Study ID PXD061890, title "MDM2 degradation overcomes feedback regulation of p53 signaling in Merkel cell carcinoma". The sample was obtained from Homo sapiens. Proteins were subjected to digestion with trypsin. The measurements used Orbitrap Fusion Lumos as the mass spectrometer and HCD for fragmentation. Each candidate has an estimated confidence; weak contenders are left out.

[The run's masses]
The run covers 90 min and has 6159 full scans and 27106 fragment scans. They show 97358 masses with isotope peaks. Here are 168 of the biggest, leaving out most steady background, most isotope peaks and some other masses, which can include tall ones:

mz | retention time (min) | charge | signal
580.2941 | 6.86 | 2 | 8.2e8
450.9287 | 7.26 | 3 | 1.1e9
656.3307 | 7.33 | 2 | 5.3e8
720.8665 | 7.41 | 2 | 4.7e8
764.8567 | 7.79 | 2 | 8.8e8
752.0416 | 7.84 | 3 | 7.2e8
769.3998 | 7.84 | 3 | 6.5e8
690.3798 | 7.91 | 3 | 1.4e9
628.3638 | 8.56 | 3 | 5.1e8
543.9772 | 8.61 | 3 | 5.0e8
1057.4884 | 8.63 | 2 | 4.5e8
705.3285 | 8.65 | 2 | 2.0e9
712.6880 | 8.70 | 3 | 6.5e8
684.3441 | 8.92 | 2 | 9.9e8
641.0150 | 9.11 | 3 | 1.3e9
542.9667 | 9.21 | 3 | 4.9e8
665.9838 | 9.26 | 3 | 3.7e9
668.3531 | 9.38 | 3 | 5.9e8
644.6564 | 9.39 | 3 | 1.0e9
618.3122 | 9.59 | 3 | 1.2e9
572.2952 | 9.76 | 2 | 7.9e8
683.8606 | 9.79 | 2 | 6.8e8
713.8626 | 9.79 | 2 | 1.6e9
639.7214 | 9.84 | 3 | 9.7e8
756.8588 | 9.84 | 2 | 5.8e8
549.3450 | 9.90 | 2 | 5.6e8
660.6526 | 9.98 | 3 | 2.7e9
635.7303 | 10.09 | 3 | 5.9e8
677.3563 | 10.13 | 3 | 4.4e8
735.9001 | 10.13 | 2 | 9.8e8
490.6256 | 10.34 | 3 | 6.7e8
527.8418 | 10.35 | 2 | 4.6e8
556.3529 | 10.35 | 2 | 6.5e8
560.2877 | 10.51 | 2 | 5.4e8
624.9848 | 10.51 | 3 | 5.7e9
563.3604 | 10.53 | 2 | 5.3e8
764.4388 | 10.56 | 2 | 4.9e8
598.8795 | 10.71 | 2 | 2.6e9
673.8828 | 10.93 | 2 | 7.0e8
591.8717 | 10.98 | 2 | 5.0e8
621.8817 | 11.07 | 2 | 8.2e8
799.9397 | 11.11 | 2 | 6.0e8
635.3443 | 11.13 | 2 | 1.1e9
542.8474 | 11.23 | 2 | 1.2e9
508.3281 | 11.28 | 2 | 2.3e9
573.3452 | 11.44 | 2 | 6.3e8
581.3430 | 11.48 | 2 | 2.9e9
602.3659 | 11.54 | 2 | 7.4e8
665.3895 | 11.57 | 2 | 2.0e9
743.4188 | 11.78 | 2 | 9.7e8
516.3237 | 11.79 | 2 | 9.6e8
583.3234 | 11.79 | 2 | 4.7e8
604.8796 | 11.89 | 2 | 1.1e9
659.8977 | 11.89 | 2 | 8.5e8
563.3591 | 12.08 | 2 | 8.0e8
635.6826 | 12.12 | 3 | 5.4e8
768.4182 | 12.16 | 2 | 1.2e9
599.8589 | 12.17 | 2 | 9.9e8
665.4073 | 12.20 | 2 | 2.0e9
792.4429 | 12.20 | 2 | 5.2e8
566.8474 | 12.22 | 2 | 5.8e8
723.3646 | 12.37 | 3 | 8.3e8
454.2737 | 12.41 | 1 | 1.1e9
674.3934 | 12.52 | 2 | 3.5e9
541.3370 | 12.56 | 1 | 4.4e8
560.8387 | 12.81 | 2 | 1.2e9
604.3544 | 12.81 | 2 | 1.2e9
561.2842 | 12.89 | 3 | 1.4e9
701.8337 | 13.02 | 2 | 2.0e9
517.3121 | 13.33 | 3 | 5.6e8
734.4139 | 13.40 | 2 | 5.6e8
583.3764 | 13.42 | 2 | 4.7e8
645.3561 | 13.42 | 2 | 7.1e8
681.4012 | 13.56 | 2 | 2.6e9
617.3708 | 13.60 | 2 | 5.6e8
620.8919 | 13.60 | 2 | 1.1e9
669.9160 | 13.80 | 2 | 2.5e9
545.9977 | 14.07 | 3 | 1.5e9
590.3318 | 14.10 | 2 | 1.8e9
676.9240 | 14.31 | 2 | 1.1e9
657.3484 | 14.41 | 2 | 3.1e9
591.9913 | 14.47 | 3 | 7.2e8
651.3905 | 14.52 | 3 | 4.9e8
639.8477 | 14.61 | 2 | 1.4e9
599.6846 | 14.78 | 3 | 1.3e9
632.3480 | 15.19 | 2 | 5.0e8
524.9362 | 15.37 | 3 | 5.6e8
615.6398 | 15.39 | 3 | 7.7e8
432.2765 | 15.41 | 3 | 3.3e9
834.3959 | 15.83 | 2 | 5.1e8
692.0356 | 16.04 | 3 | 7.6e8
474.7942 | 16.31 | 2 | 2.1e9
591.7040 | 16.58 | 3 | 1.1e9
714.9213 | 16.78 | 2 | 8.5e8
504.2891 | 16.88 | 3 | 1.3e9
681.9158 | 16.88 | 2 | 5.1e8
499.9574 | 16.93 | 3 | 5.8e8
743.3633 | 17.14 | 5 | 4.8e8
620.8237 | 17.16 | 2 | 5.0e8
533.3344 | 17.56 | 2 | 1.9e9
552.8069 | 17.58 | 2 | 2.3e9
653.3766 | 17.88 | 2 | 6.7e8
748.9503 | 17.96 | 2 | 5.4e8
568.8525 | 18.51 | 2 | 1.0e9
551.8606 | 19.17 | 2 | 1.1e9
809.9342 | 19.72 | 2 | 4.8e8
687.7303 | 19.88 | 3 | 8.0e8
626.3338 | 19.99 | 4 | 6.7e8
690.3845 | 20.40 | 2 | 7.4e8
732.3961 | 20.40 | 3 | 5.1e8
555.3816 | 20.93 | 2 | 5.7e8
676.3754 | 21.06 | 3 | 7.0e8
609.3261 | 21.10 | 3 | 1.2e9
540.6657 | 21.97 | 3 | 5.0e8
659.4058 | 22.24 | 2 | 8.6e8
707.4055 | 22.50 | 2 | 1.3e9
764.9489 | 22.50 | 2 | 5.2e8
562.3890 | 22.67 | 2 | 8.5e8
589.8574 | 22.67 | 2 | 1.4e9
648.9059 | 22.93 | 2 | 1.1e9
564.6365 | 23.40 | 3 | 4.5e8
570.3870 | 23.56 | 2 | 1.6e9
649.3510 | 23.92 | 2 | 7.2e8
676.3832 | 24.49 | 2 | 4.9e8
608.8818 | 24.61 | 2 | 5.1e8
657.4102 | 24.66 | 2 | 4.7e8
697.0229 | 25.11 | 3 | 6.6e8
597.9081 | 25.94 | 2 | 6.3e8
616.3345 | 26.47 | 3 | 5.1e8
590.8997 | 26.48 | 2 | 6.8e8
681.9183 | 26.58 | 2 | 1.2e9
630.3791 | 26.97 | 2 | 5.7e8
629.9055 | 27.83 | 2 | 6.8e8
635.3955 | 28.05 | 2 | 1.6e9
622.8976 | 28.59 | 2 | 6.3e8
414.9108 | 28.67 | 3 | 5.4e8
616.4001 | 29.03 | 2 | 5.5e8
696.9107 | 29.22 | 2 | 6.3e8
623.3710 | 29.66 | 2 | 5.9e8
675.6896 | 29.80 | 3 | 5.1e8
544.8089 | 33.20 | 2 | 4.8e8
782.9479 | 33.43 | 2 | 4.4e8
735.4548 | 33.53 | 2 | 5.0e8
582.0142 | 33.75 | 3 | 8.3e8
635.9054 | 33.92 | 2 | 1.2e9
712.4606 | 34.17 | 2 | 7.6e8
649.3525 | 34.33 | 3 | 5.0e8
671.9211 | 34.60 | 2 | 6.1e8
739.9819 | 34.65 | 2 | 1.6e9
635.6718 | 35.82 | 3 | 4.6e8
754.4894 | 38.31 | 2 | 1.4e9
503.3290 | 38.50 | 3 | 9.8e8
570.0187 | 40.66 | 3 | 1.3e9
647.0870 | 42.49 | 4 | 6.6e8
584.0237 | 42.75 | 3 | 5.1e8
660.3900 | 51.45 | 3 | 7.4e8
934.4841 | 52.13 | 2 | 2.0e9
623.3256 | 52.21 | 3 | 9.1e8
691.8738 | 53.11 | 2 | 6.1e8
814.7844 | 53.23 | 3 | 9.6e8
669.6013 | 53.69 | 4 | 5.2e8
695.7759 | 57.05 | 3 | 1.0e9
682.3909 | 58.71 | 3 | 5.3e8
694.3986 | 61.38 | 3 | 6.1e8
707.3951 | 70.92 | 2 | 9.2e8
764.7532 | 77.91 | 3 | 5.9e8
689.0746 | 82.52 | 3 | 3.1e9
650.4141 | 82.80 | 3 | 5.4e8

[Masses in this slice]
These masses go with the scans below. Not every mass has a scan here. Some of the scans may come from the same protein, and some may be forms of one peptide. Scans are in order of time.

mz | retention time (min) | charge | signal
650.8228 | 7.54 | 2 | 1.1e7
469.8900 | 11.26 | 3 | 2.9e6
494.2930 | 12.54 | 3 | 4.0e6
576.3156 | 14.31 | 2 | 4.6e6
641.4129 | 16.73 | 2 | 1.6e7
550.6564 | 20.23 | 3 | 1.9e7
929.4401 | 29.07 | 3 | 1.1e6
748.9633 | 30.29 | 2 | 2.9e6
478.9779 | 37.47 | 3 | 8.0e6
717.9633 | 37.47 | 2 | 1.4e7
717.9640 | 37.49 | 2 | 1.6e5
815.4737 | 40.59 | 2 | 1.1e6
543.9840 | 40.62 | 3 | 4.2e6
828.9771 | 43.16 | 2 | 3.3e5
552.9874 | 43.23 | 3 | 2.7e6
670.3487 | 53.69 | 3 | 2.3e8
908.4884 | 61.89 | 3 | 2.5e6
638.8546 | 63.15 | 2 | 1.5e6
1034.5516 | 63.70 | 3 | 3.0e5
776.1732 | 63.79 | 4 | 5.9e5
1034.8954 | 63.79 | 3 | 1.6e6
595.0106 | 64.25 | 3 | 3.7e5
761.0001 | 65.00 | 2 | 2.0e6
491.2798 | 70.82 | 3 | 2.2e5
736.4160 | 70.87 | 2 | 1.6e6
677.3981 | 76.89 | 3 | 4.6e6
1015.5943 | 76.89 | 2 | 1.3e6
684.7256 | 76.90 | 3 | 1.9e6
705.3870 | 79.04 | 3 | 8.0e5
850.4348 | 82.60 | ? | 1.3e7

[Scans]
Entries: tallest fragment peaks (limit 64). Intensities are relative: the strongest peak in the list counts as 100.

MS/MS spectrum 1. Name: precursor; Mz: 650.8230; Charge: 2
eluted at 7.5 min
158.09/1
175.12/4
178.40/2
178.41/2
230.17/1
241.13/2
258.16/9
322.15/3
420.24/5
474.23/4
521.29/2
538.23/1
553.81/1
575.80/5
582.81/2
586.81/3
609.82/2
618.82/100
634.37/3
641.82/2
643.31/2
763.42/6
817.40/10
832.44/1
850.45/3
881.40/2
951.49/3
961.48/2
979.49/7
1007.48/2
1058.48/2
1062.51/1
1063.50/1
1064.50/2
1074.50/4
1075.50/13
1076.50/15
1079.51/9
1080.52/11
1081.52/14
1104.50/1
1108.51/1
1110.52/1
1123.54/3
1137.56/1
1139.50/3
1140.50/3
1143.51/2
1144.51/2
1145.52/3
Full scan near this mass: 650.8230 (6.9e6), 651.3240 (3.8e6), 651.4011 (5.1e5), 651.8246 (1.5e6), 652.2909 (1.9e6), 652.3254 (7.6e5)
Possible sequences:
1) [TMTpro]-DTLESEM[Oxidation]R | 99%
Peak labels: 158.09 y(1)-NH3; 175.12 y(1); 258.16 y(2)-CH4SO; 322.15 y(2); 420.24 b(1); 474.23 y(4)-CH4SO; 521.29 b(2); 538.23 y(4); 618.82 precursor-CH4SO(2+); 634.37 b(3); 641.82 precursor-H2O(2+); 763.42 b(4); 817.40 y(7)-CH4SO; 832.44 b(5)-H2O; 850.45 b(5); 881.40 y(7); 951.49 a(6); 961.48 b(6)-H2O; 979.49 b(6); 1108.51 b(7)-H2O

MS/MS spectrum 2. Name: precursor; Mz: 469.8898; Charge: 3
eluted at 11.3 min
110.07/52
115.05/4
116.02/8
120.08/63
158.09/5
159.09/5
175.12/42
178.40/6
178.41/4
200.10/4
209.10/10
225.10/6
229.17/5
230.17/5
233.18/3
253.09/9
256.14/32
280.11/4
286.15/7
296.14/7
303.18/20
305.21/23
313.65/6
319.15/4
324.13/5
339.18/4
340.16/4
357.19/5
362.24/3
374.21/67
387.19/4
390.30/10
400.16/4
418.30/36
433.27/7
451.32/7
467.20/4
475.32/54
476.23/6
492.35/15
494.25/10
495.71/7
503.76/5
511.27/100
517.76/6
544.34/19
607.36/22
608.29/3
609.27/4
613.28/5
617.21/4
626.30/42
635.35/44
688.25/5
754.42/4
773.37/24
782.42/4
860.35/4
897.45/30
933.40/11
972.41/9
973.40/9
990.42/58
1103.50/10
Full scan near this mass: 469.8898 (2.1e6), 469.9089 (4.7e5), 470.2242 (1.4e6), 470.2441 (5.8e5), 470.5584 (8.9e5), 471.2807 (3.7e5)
Possible sequences:
1) [TMTpro]-GWSC[Carbamidomethyl]HWDR | 99%
Peak labels: 110.07 imm H; 158.09 y(1)-NH3; 159.09 imm W; 175.12 y(1); 305.21 whole tag; 362.24 b(1); 476.23 y(3); 607.36 a(3); 613.28 y(4); 635.35 b(3); 860.35 y(6)
Probably mixed in: [TMTpro]-LGC[Carbamidomethyl]FDHAQR (3+, m/z 469.91): 303.18 y(2); 374.21 y(3); 475.32 b(2); 511.27 y(4); 626.30 y(5); 773.37 y(6); 782.42 b(4); 897.45 b(5); 933.40 y(7); 990.42 y(8)

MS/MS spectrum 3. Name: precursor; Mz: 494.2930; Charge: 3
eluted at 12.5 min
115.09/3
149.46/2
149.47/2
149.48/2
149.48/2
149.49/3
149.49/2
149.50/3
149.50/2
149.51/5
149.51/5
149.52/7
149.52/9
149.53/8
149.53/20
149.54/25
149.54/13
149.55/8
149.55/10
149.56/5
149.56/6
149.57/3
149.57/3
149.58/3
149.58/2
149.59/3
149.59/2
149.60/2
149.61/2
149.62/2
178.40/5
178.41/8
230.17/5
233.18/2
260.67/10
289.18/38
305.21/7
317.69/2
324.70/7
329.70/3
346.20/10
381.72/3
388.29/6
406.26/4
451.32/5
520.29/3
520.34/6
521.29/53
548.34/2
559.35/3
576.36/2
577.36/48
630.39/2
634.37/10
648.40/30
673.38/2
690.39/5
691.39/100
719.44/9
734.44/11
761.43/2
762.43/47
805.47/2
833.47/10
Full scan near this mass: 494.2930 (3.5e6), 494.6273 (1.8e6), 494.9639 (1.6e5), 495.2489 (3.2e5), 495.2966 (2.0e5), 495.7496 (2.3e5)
Possible sequences:
1) [TMTpro]-TDLGAAAGS[Dehydrated]K[TMTpro] | 90%
Peak labels: 260.67 y(2)(2+); 289.18 y(3)(2+); 305.21 whole tag; 324.70 y(4)(2+); 406.26 b(1); 451.32 y(1); 520.34 y(2); 521.29 b(2); 559.35 y(3)-H2O; 577.36 y(3); 630.39 y(4)-H2O; 634.37 b(3); 648.40 y(4); 673.38 b(4)-H2O; 691.39 b(4); 719.44 y(5); 734.44 a(5); 762.43 b(5); 805.47 a(6); 833.47 b(6)

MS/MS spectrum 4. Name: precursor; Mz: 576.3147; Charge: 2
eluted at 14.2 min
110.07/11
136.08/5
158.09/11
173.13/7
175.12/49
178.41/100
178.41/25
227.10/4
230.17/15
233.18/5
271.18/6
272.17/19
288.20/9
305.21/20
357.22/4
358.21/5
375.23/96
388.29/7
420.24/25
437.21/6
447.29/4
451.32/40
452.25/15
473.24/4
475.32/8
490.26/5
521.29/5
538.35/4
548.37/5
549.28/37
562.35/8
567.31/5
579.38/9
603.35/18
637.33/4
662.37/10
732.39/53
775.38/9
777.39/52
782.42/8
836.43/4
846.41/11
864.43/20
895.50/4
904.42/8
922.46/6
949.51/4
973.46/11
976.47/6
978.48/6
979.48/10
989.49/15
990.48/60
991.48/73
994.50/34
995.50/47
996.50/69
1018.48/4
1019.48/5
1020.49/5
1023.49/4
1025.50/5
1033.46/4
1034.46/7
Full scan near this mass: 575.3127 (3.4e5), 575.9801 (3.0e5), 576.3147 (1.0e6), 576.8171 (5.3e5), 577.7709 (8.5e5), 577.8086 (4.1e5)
Possible sequences:
1) [TMTpro]-DELDSLR | 99%
Peak labels: 158.09 y(1)-NH3; 175.12 y(1); 271.18 y(2)-NH3; 288.20 y(2); 305.21 whole tag; 357.22 y(3)-H2O; 358.21 y(3)-NH3; 375.23 y(3); 420.24 b(1); 473.24 y(4)-NH3; 490.26 y(4); 521.29 a(2); 549.28 b(2); 567.31 precursor-H2O(2+); 603.35 y(5); 662.37 b(3); 732.39 y(6); 777.39 b(4); 836.43 a(5); 846.41 b(5)-H2O; 864.43 b(5)

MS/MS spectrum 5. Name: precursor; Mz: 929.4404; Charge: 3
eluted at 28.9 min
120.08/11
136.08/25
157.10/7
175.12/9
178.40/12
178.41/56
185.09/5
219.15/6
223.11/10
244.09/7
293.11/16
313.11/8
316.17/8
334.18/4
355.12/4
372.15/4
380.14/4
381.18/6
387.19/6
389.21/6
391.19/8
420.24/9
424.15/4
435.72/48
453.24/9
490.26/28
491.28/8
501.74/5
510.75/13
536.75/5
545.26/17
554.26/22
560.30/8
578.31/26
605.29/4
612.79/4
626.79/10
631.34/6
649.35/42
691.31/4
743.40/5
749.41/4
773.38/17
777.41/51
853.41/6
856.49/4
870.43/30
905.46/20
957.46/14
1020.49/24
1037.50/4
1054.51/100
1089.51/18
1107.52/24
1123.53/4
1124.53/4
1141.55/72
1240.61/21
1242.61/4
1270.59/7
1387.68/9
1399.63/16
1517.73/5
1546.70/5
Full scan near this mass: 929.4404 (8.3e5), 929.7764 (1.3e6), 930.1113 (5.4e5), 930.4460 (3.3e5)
Possible sequences:
1) [TMTpro]-DASAQQDSYEFVSPSPPADVSER | 99%
Peak labels: 120.08 imm F; 136.08 imm Y; 157.10 internal-SP-CO; 175.12 y(1); 185.09 internal-SP; 244.09 internal-QD; 293.11 internal-YE; 334.18 internal-FVS; 372.15 internal-QQD; 380.14 internal-SYE; 381.18 internal-PPAD; 387.19 y(7)(2+); 391.19 y(3); 420.24 b(1); 435.72 y(8)(2+); 490.26 y(4); 491.28 b(2); 560.30 b(3)-H2O; 578.31 b(3); 605.29 y(5); 631.34 b(4)-H2O; 649.35 b(4); 749.41 a(5); 773.38 y(7); 777.41 b(5); 853.41 y(8)-NH3; 870.43 y(8); 905.46 b(6); 957.46 y(9); 1020.49 b(7); 1054.51 y(10); 1089.51 b(8)-H2O; 1107.52 b(8); 1123.53 y(11)-H2O; 1124.53 y(11)-H2O isotope; 1141.55 y(11); 1240.61 y(12); 1270.59 b(9); 1387.68 y(13); 1399.63 b(10); 1546.70 b(11)

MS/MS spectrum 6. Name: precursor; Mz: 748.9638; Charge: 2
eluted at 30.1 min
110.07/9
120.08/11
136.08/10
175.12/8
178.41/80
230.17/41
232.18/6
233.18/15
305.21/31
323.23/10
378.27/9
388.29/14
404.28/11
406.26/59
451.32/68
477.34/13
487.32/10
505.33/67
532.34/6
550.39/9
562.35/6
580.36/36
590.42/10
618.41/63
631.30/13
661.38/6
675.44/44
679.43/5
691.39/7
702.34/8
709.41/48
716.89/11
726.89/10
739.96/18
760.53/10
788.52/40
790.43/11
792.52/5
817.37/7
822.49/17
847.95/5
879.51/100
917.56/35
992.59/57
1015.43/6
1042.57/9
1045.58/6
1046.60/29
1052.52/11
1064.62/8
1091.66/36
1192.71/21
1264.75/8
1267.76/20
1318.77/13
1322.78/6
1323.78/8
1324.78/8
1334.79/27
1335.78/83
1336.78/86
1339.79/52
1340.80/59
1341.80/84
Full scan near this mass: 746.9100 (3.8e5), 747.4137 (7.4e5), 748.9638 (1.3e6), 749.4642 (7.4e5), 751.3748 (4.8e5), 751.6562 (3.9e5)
Possible sequences:
1) [TMTpro]-TVIGIEEK[TMTpro] | 99%
Peak labels: 305.21 whole tag; 378.27 a(1); 406.26 b(1); 451.32 y(1); 477.34 a(2); 487.32 b(2)-H2O; 505.33 b(2); 562.35 y(2)-H2O; 580.36 y(2); 590.42 a(3); 618.41 b(3); 675.44 b(4); 691.39 y(3)-H2O; 709.41 y(3); 739.96 precursor-H2O(2+); 760.53 a(5); 788.52 b(5); 822.49 y(4); 879.51 y(5); 917.56 b(6); 992.59 y(6); 1046.60 b(7); 1091.66 y(7)

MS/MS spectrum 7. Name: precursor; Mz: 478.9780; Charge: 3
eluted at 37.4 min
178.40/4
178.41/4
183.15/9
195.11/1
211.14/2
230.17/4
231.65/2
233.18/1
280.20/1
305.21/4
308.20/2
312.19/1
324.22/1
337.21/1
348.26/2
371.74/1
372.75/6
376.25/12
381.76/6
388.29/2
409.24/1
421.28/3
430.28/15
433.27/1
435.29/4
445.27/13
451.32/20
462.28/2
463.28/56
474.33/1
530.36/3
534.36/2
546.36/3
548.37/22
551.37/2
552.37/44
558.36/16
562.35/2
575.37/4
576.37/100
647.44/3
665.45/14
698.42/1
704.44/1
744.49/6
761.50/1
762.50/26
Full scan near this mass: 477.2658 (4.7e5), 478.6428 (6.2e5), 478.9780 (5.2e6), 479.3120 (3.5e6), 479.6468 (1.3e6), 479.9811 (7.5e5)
Possible sequences:
1) [TMTpro]-ASLPPLTK[TMTpro] | 99%
Peak labels: 183.15 internal-LP-CO; 195.11 internal-PP; 211.14 internal-LP; 305.21 whole tag; 308.20 internal-LPP; 312.19 internal-PLT; 324.22 y(3)-H2O(2+); 348.26 a(1); 372.75 y(4)-H2O(2+); 376.25 b(1); 381.76 y(4)(2+); 409.24 internal-PPLT; 421.28 y(5)-H2O(2+); 430.28 y(5)(2+); 435.29 a(2); 445.27 b(2)-H2O; 451.32 y(1); 463.28 b(2); 534.36 y(2)-H2O; 548.37 a(3); 552.37 y(2); 558.36 b(3)-H2O; 576.37 b(3); 647.44 y(3)-H2O; 665.45 y(3); 744.49 y(4)-H2O; 762.50 y(4)

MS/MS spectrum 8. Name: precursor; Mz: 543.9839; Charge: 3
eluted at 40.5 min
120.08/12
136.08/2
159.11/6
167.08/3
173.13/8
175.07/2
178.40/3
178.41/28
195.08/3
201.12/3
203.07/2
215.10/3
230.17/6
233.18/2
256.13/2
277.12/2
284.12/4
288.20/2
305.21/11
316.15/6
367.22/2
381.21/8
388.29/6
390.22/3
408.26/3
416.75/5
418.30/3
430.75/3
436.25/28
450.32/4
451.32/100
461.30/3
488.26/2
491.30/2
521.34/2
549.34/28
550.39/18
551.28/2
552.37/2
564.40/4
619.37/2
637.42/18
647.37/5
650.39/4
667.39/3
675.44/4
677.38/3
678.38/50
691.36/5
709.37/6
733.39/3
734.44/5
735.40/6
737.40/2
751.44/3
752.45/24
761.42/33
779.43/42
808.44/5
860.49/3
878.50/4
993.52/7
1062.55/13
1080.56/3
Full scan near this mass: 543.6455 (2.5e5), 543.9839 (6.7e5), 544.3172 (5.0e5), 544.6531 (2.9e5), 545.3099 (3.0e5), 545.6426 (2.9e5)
Possible sequences:
1) [TMTpro]-MLETVDSVK[TMTpro] | 99%
Peak labels: 173.13 internal-TV-CO; 175.07 internal-DS-CO; 201.12 internal-TV; 203.07 internal-DS; 215.10 internal-VD; 305.21 whole tag; 316.15 internal-TVD; 408.26 a(1); 436.25 b(1); 451.32 y(1); 521.34 a(2); 549.34 b(2); 550.39 y(2); 637.42 y(3); 650.39 a(3); 678.38 b(3); 734.44 y(4)-H2O; 751.44 a(4); 752.45 y(4); 761.42 b(4)-H2O; 779.43 b(4); 860.49 b(5)-H2O; 878.50 b(5); 993.52 b(6); 1062.55 b(7)-H2O; 1080.56 b(7)

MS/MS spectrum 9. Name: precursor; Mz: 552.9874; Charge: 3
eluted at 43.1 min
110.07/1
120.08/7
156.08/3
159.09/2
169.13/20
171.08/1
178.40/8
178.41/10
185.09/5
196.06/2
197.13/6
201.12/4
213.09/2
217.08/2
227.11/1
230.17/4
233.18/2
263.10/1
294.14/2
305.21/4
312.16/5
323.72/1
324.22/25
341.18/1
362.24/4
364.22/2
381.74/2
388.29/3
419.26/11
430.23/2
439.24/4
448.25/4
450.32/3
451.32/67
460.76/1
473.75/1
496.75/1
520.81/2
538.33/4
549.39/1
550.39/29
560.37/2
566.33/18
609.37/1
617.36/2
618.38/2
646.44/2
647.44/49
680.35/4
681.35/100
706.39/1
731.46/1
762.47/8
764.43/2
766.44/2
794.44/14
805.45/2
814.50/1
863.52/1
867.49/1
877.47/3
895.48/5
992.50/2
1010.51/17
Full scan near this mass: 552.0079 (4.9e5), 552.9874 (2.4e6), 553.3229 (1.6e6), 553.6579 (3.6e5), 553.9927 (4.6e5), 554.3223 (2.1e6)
Possible sequences:
1) [TMTpro]-GGFDLTDPVK[TMTpro] | 99%
Peak labels: 120.08 imm F; 169.13 internal-PV-CO; 185.09 internal-DP-CO; 197.13 internal-PV; 213.09 internal-DP; 217.08 internal-TD; 263.10 internal-FD; 305.21 whole tag; 312.16 internal-DPV; 324.22 y(3)(2+); 362.24 b(1); 381.74 y(4)(2+); 419.26 b(2); 451.32 y(1); 538.33 a(3); 550.39 y(2); 566.33 b(3); 647.44 y(3); 681.35 b(4); 762.47 y(4); 766.44 a(5); 794.44 b(5); 863.52 y(5); 867.49 a(6); 877.47 b(6)-H2O; 895.48 b(6); 992.50 b(7)-H2O; 1010.51 b(7)

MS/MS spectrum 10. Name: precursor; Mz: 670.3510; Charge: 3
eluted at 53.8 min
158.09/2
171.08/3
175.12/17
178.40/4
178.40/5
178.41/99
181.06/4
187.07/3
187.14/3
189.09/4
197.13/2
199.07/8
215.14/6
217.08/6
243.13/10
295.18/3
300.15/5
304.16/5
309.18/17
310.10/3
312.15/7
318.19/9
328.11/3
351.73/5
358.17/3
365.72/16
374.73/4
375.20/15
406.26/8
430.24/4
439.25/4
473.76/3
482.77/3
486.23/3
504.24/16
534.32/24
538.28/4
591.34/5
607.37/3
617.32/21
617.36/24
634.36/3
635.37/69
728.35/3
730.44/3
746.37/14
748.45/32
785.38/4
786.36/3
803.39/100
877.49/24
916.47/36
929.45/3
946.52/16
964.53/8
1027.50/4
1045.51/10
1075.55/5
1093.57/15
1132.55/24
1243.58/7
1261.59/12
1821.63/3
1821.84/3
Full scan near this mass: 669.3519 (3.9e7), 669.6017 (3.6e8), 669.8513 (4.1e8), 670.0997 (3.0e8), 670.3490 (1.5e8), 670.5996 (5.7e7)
Possible sequences:
1) [TMTpro]-TQTLESELGELEAER | 99%
Peak labels: 158.09 y(1)-NH3; 175.12 y(1); 187.07 internal-GE; 187.14 internal-TL-CO; 189.09 internal-ES-CO; 197.13 internal-TL-H2O; 199.07 internal-ES-H2O; 215.14 internal-TL; 217.08 internal-ES; 243.13 internal-LE; 300.15 internal-ELG; 304.16 y(2); 358.17 y(3)-NH3; 375.20 y(3); 406.26 b(1); 486.23 y(4)-H2O; 504.24 y(4); 534.32 b(2); 607.37 a(3); 617.32 y(5); 617.36 b(3)-H2O; 635.37 b(3); 728.35 y(6)-H2O; 730.44 b(4)-H2O; 746.37 y(6); 748.45 b(4); 785.38 y(7)-H2O; 786.36 y(7)-NH3; 803.39 y(7); 877.49 b(5); 916.47 y(8); 946.52 b(6)-H2O; 964.53 b(6); 1027.50 y(9)-H2O; 1045.51 y(9); 1075.55 b(7)-H2O; 1093.57 b(7); 1132.55 y(10); 1243.58 y(11)-H2O; 1261.59 y(11)

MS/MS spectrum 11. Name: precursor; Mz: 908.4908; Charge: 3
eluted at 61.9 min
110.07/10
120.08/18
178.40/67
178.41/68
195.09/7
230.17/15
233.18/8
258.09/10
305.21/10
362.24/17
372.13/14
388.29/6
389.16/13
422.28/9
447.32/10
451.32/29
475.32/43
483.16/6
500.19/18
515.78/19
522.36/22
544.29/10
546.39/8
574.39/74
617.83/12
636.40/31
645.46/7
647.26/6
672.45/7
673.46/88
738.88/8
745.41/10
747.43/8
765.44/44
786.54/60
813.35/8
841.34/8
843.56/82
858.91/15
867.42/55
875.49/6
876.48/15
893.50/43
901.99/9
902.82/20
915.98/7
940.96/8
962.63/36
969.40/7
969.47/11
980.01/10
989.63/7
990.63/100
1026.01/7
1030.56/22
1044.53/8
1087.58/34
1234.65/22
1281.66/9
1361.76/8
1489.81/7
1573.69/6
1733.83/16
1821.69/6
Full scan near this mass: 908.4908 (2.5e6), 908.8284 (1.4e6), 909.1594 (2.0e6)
Possible sequences:
1) [TMTpro]-GLVVLGFPC[Carbamidomethyl]NQFGHQENAK[TMTpro] | 99%
Peak labels: 110.07 imm H; 120.08 imm F; 195.09 internal-GH; 258.09 internal-PC[Carbamidomethyl]; 305.21 whole tag; 362.24 b(1); 372.13 internal-PC[Carbamidomethyl]N; 447.32 a(2); 451.32 y(1); 475.32 b(2); 500.19 internal-PC[Carbamidomethyl]NQ; 515.78 y(6)(2+); 522.36 y(2); 544.29 y(7)(2+); 546.39 a(3); 574.39 b(3); 617.83 y(8)(2+); 636.40 y(3); 645.46 a(4); 647.26 internal-PC[Carbamidomethyl]NQF; 673.46 b(4); 738.88 y(10)(2+); 747.43 y(4)-H2O; 765.44 y(4); 786.54 b(5); 843.56 b(6); 858.91 y(12)-NH3(2+); 867.42 y(12)(2+); 875.49 y(5)-H2O; 876.48 y(5)-NH3; 893.50 y(5); 902.82 precursor-NH3(3+); 915.98 b(14)(2+); 940.96 y(13)(2+); 962.63 a(7); 969.47 y(14)(2+); 980.01 b(15)(2+); 990.63 b(7); 1026.01 y(15)(2+); 1030.56 y(6); 1044.53 b(16)(2+); 1087.58 y(7); 1234.65 y(8); 1361.76 b(10); 1489.81 b(11); 1733.83 y(12)

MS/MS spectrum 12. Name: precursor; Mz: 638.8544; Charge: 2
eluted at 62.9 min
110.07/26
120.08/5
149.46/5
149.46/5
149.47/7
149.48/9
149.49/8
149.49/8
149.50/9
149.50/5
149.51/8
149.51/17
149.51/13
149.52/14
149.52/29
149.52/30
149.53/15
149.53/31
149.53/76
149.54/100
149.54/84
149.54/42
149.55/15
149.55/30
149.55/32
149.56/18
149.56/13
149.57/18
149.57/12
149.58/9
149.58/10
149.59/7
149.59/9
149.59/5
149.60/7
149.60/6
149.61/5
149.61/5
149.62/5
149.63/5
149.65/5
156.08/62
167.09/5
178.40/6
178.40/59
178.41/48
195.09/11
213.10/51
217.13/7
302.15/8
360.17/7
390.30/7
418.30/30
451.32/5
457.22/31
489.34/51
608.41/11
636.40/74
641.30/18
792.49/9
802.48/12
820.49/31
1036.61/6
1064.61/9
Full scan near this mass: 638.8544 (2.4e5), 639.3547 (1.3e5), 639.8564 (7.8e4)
Possible sequences:
1) [TMTpro]-LAFPSPFGH | 99%
Peak labels: 110.07 imm H; 120.08 imm F; 156.08 y(1); 195.09 y(2)-H2O; 213.10 y(2); 302.15 internal-PFG; 360.17 y(3); 390.30 a(1); 418.30 b(1); 457.22 y(4); 489.34 b(2); 608.41 a(3); 636.40 b(3); 641.30 y(6); 792.49 a(5); 802.48 b(5)-H2O; 820.49 b(5); 1036.61 a(7); 1064.61 b(7)

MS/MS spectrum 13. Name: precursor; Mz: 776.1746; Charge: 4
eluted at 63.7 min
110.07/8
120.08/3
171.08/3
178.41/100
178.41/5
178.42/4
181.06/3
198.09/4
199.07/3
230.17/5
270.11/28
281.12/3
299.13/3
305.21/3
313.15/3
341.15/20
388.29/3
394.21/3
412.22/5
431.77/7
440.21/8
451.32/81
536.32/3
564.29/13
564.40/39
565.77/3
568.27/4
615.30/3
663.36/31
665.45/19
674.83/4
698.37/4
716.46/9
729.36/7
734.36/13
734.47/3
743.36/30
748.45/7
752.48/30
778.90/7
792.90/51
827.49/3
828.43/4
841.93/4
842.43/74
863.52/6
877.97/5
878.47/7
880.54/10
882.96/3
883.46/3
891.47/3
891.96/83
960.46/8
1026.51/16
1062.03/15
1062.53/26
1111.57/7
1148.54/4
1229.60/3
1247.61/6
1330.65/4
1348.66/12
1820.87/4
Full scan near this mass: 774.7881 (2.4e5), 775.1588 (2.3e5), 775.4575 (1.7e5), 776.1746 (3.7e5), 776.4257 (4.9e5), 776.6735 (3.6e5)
Possible sequences:
1) [TMTpro]-YTEFDSTVTHVVVPGDAVQSTLK[TMTpro] | 99%
Peak labels: 110.07 imm H; 120.08 imm F; 270.11 internal-PGD; 305.21 whole tag; 341.15 internal-PGDA; 431.77 y(5)-H2O(2+); 440.21 internal-PGDAV; 451.32 y(1); 564.40 y(2); 568.27 internal-PGDAVQ; 665.45 y(3); 698.37 b(3); 734.36 b(10)-H2O(2+); 734.47 y(4)-H2O; 743.36 b(10)(2+); 752.48 y(4); 792.90 b(11)(2+); 842.43 b(12)(2+); 863.52 y(5)-NH3; 880.54 y(5); 882.96 b(13)-H2O(2+); 883.46 b(13)-H2O(2+) isotope; 891.96 b(13)(2+); 960.46 b(5); 1026.51 b(16)(2+); 1062.03 b(17)(2+); 1062.53 b(17)(2+) isotope; 1111.57 b(18)(2+); 1148.54 b(7); 1229.60 b(8)-H2O; 1247.61 b(8); 1330.65 b(9)-H2O; 1348.66 b(9)

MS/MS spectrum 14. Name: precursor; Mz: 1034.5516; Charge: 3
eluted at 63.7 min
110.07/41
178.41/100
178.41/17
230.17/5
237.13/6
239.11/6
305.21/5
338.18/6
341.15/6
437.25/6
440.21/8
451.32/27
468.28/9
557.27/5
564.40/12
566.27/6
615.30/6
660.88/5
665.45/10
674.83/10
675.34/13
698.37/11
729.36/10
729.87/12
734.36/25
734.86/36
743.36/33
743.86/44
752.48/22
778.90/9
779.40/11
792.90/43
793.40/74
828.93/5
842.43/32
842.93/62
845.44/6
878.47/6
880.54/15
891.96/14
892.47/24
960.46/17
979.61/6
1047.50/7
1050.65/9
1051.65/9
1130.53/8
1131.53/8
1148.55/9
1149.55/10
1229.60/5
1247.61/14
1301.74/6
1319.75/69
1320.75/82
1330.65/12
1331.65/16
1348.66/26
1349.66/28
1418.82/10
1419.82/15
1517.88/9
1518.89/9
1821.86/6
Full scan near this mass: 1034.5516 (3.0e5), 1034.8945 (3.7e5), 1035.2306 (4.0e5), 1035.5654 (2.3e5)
The same neutral mass as scan 13, in a different charge state and at about the same time. Shared peaks include that scan's b(11)(2+), b(12)(2+), b(13)(2+), y(1), y(2), y(3), y(4) and y(5).
Possible sequences:
1) [TMTpro]-YTEFDSTVTHVVVPGDAVQSTLK[TMTpro] | 90%
Peak labels: 110.07 imm H; 237.13 internal-HV; 239.11 internal-TH; 305.21 whole tag; 338.18 internal-VTH; 341.15 internal-PGDA; 437.25 internal-VTHV; 440.21 internal-PGDAV; 451.32 y(1); 468.28 b(1); 564.40 y(2); 665.45 y(3); 698.37 b(3); 734.36 b(10)-H2O(2+); 734.86 b(10)-H2O(2+) isotope; 743.36 b(10)(2+); 743.86 b(10)(2+) isotope; 752.48 y(4); 792.90 b(11)(2+); 793.40 b(11)(2+) isotope; 842.43 b(12)(2+); 842.93 b(12)(2+) isotope; 845.44 b(4); 880.54 y(5); 891.96 b(13)(2+); 892.47 b(13)(2+) isotope; 960.46 b(5); 979.61 y(6); 1047.50 b(6); 1050.65 y(7); 1051.65 y(7) isotope; 1130.53 b(7)-H2O; 1131.53 b(7)-H2O isotope; 1148.55 b(7); 1149.55 b(7) isotope; 1229.60 b(8)-H2O; 1247.61 b(8); 1301.74 y(10)-H2O; 1319.75 y(10); 1320.75 y(10) isotope; 1330.65 b(9)-H2O; 1331.65 b(9)-H2O isotope; 1348.66 b(9); 1349.66 b(9) isotope; 1418.82 y(11); 1419.82 y(11) isotope; 1517.88 y(12); 1518.89 y(12) isotope

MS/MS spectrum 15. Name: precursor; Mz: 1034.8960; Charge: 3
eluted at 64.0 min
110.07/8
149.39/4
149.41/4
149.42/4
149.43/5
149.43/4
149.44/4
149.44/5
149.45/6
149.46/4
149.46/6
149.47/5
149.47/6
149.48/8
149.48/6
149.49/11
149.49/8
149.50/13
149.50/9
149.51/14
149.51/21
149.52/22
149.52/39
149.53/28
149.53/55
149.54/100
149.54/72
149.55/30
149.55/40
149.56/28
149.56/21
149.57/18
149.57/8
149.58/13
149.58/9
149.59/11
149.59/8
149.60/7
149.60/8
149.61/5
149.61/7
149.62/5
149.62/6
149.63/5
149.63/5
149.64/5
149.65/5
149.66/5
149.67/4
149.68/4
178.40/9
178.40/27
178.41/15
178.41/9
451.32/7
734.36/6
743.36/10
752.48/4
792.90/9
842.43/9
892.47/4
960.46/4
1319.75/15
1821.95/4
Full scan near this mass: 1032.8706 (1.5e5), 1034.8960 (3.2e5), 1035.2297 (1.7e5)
Possible sequences:
1) [TMTpro]-YTEFDSTVTHVVVPGDAVQSTLK[TMTpro] at M+1 | 65%
2) something else | 35%
Peak labels: 110.07 imm H; 451.32 y(1); 734.36 b(10)-H2O(2+); 743.36 b(10)(2+); 752.48 y(4); 792.90 b(11)(2+); 842.43 b(12)(2+); 960.46 b(5); 1319.75 y(10)

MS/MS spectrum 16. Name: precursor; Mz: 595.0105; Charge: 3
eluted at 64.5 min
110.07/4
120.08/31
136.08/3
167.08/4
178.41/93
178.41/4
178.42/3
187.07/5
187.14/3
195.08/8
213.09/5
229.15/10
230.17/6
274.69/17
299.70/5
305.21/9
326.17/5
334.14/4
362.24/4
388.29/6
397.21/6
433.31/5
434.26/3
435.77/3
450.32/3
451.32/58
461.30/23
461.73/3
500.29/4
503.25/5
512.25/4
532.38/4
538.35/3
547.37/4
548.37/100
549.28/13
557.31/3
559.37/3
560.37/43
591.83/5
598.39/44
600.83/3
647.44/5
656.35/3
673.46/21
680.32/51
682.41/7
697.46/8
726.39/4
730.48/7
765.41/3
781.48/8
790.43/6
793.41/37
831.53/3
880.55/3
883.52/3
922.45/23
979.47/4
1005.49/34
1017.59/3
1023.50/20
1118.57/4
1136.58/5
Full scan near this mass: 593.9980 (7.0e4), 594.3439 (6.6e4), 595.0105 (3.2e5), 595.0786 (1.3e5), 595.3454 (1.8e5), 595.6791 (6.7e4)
Possible sequences:
1) [TMTpro]-EDMLETLVPK[TMTpro] | 99%
Peak labels: 274.69 y(2)(2+); 305.21 whole tag; 433.31 y(1)-H2O; 434.26 b(1); 451.32 y(1); 548.37 y(2); 549.28 b(2); 647.44 y(3); 680.32 b(3); 765.41 a(4); 793.41 b(4); 922.45 b(5); 1005.49 b(6)-H2O; 1023.50 b(6); 1118.57 b(7)-H2O; 1136.58 b(7)

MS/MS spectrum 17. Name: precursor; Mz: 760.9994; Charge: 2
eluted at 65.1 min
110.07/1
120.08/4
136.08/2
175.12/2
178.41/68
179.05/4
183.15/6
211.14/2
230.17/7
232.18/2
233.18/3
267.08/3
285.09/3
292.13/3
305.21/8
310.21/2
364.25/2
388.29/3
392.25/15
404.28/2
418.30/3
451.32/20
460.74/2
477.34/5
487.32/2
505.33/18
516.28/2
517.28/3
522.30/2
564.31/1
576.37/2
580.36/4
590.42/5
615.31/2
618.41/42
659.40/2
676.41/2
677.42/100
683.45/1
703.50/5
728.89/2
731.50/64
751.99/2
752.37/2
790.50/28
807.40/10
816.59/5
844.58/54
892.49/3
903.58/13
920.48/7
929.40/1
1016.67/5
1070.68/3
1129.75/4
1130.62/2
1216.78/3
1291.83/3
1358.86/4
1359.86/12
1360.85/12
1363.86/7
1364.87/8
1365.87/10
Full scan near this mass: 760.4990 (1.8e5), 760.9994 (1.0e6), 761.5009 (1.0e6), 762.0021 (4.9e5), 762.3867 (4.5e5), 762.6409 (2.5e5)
Possible sequences:
1) [TMTpro]-SLLLLPEK[TMTpro] | 99%
Peak labels: 183.15 internal-LP-CO; 211.14 internal-LP; 305.21 whole tag; 364.25 a(1); 392.25 b(1); 451.32 y(1); 477.34 a(2); 487.32 b(2)-H2O; 505.33 b(2); 580.36 y(2); 590.42 a(3); 618.41 b(3); 659.40 y(3)-H2O; 677.42 y(3); 703.50 a(4); 731.50 b(4); 751.99 precursor-H2O(2+); 790.50 y(4); 816.59 a(5); 844.58 b(5); 903.58 y(5); 1016.67 y(6); 1070.68 b(7); 1129.75 y(7)

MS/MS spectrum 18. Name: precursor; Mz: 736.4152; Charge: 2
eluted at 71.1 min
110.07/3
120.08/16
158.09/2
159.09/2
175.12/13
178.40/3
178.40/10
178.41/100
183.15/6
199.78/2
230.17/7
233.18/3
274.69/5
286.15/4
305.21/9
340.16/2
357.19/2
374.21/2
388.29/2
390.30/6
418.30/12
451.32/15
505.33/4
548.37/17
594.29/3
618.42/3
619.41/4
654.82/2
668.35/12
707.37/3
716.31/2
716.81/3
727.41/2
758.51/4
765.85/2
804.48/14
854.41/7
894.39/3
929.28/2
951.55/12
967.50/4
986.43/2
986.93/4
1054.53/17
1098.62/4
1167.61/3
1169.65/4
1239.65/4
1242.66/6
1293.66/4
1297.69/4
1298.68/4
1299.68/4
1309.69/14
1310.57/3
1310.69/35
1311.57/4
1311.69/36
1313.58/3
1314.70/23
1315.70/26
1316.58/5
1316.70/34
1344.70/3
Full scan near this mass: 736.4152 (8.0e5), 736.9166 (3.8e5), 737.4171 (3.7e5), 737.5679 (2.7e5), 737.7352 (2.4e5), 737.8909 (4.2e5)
Possible sequences:
1) [TMTpro]-LSLGEFFAQR | 99%
Peak labels: 120.08 imm F; 158.09 y(1)-NH3; 175.12 y(1); 286.15 y(2)-NH3; 305.21 whole tag; 357.19 y(3)-NH3; 374.21 y(3); 390.30 a(1); 418.30 b(1); 505.33 b(2); 618.42 b(3); 668.35 y(5); 727.41 precursor-H2O(2+); 804.48 b(5); 854.41 y(7); 951.55 b(6); 967.50 y(8); 1054.53 y(9); 1098.62 b(7); 1169.65 b(8)

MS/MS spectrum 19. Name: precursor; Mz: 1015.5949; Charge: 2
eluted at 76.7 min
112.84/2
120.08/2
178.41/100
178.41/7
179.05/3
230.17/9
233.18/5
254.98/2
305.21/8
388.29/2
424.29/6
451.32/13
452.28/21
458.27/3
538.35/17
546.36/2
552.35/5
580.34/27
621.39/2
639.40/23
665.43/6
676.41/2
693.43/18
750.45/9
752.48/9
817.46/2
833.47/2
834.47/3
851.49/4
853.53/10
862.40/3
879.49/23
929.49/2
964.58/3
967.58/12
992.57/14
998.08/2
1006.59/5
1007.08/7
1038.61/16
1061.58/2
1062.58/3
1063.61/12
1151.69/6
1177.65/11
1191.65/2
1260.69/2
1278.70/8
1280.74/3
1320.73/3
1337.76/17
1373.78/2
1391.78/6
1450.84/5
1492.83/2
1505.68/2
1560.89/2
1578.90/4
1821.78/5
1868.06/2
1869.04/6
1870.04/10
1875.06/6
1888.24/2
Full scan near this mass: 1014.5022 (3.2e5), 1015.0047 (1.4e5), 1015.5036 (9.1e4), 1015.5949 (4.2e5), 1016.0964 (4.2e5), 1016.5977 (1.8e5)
Possible sequences:
1) [TMTpro]-FQIGELANTLTSK[TMTpro] | 99%
Peak labels: 120.08 imm F; 305.21 whole tag; 424.29 a(1); 451.32 y(1); 452.28 b(1); 538.35 y(2); 552.35 a(2); 580.34 b(2); 621.39 y(3)-H2O; 639.40 y(3); 665.43 a(3); 693.43 b(3); 750.45 b(4); 752.48 y(4); 851.49 a(5); 853.53 y(5); 879.49 b(5); 964.58 a(6); 967.58 y(6); 992.57 b(6); 1006.59 precursor-H2O(2+); 1007.08 precursor-NH3(2+); 1038.61 y(7); 1063.61 b(7); 1151.69 y(8); 1177.65 b(8); 1260.69 b(9)-H2O; 1278.70 b(9); 1280.74 y(9); 1320.73 y(10)-NH3; 1337.76 y(10); 1373.78 b(10)-H2O; 1391.78 b(10); 1450.84 y(11); 1492.83 b(11); 1560.89 y(12)-H2O; 1578.90 y(12)

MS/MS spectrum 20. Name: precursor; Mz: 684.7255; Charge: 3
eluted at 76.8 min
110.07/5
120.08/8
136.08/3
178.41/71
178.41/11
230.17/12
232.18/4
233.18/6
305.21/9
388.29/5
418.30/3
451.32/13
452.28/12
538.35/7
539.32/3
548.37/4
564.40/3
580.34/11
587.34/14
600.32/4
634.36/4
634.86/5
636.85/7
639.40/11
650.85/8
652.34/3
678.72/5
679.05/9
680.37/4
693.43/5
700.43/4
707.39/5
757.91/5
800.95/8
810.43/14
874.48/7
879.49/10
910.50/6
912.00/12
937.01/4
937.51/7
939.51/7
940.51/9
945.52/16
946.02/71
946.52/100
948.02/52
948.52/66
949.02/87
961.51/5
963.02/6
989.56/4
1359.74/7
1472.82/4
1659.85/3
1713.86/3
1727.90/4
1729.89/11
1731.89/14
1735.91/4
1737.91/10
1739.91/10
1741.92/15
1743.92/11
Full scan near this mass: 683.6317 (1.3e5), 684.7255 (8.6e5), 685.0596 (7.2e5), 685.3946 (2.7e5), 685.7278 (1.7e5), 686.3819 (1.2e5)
Possible sequences: unassigned

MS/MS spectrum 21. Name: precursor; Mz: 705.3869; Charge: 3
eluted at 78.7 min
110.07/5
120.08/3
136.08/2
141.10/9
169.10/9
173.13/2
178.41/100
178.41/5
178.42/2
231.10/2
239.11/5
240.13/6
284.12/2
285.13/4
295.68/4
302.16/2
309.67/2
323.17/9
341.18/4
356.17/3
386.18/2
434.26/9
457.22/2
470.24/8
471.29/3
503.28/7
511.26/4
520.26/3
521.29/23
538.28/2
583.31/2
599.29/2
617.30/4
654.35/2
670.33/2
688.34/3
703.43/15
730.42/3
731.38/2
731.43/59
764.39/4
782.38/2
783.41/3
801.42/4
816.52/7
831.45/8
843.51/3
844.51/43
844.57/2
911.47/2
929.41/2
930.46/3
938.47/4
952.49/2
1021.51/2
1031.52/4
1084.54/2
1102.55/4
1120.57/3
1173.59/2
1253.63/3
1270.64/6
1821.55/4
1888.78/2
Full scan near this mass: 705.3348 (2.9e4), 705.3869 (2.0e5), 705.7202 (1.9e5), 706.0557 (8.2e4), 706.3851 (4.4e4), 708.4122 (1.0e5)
Possible sequences:
1) [TMTpro]-ESPLLPAATELAFHTVN | 99%
Peak labels: 110.07 imm H; 120.08 imm F; 141.10 internal-PA-CO; 169.10 internal-PA; 231.10 internal-TE; 239.11 internal-HT; 240.13 internal-PAA; 285.13 internal-FH; 341.18 internal-PAAT; 356.17 internal-AFH; 386.18 internal-FHT; 434.26 b(1); 457.22 y(8)-NH3(2+); 470.24 y(4); 503.28 b(2)-H2O; 521.29 b(2); 583.31 internal-PAATEL; 599.29 y(5)-H2O; 617.30 y(5); 670.33 y(6)-H2O; 688.34 y(6); 703.43 a(4); 731.43 b(4); 783.41 y(7)-H2O; 801.42 y(7); 816.52 a(5); 844.51 b(5); 930.46 y(8); 1031.52 y(9); 1084.54 y(10)-H2O; 1102.55 y(10); 1173.59 y(11); 1253.63 y(12)-NH3; 1270.64 y(12)

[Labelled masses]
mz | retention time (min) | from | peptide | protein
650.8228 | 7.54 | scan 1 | [TMTpro]-DTLESEM[Oxidation]R | DNAJC13
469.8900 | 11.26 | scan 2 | [TMTpro]-GWSC[Carbamidomethyl]HWDR | FNBP4
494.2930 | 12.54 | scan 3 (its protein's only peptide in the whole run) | [TMTpro]-TDLGAAAGS[Dehydrated]K[TMTpro] | NHP2 (rests on one peptide)
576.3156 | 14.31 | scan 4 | [TMTpro]-DELDSLR | CCDC88C
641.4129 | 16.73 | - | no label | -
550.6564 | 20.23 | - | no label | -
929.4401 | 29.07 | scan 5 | [TMTpro]-DASAQQDSYEFVSPSPPADVSER | BARD1
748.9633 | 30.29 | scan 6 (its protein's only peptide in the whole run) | [TMTpro]-TVIGIEEK[TMTpro] | ZUP1 (rests on one peptide)
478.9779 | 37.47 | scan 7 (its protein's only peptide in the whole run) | [TMTpro]-ASLPPLTK[TMTpro] | PHC2 (rests on one peptide)
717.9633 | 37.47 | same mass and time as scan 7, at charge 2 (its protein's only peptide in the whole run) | [TMTpro]-ASLPPLTK[TMTpro] | PHC2 (rests on one peptide)
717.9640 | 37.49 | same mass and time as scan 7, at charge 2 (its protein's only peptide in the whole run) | [TMTpro]-ASLPPLTK[TMTpro] | PHC2 (rests on one peptide)
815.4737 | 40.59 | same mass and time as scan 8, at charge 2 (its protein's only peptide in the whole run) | [TMTpro]-MLETVDSVK[TMTpro] | PLPBP (rests on one peptide)
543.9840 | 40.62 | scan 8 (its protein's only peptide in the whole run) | [TMTpro]-MLETVDSVK[TMTpro] | PLPBP (rests on one peptide)
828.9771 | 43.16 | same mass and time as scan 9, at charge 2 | [TMTpro]-GGFDLTDPVK[TMTpro] | CEP192
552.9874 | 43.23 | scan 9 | [TMTpro]-GGFDLTDPVK[TMTpro] | CEP192
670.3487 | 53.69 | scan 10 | [TMTpro]-TQTLESELGELEAER | CCDC88C
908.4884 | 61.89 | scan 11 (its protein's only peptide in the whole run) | [TMTpro]-GLVVLGFPC[Carbamidomethyl]NQFGHQENAK[TMTpro] | GPX1 (rests on one peptide)
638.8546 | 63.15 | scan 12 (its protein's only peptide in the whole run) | [TMTpro]-LAFPSPFGH | SQSTM1 (rests on one peptide)
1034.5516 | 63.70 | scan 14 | [TMTpro]-YTEFDSTVTHVVVPGDAVQSTLK[TMTpro] | BARD1
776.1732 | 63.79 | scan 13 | [TMTpro]-YTEFDSTVTHVVVPGDAVQSTLK[TMTpro] | BARD1
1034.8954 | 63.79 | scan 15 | [TMTpro]-YTEFDSTVTHVVVPGDAVQSTLK[TMTpro] at M+1 (uncertain) | BARD1, if the peptide is right
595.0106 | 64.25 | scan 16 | [TMTpro]-EDMLETLVPK[TMTpro] | GPKOW
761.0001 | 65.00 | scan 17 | [TMTpro]-SLLLLPEK[TMTpro] | BARD1
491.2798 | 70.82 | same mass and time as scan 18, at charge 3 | [TMTpro]-LSLGEFFAQR | CEP192
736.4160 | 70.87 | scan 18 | [TMTpro]-LSLGEFFAQR | CEP192
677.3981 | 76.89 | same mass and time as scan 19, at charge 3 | [TMTpro]-FQIGELANTLTSK[TMTpro] | FNBP4
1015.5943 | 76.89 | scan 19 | [TMTpro]-FQIGELANTLTSK[TMTpro] | FNBP4
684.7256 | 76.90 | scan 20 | no label | -
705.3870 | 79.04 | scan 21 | [TMTpro]-ESPLLPAATELAFHTVN | DNAJC13
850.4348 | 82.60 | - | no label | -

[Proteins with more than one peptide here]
- Scans 1 and 21: 2 peptides of DnaJ homolog subfamily C member 13 (DNAJC13, O75165). These scans cover residues 786-793 and 1415-1431 of its 2243 residues.
- Scans 2 and 19: 2 peptides of Formin-binding protein 4 (FNBP4, Q8N3X1). These scans cover residues 528-540 and 600-607 of its 1017 residues.
- Scans 4 and 10: 2 peptides of Protein Daple (CCDC88C, Q9P219). These scans cover residues 313-319 and 782-796 of its 2028 residues.
- Scans 5, 13, 14 and 17: 3 peptides of BRCA1-associated RING domain protein 1 (BARD1, Q99728). These scans cover residues 172-194, 541-548 and 597-619 of its 777 residues. Scan 15 may belong here too.
- Scans 9 and 18: 2 peptides of Centrosomal protein of 192 kDa (CEP192, Q8TEP8). These scans cover residues 382-391 and 579-588 of its 2537 residues.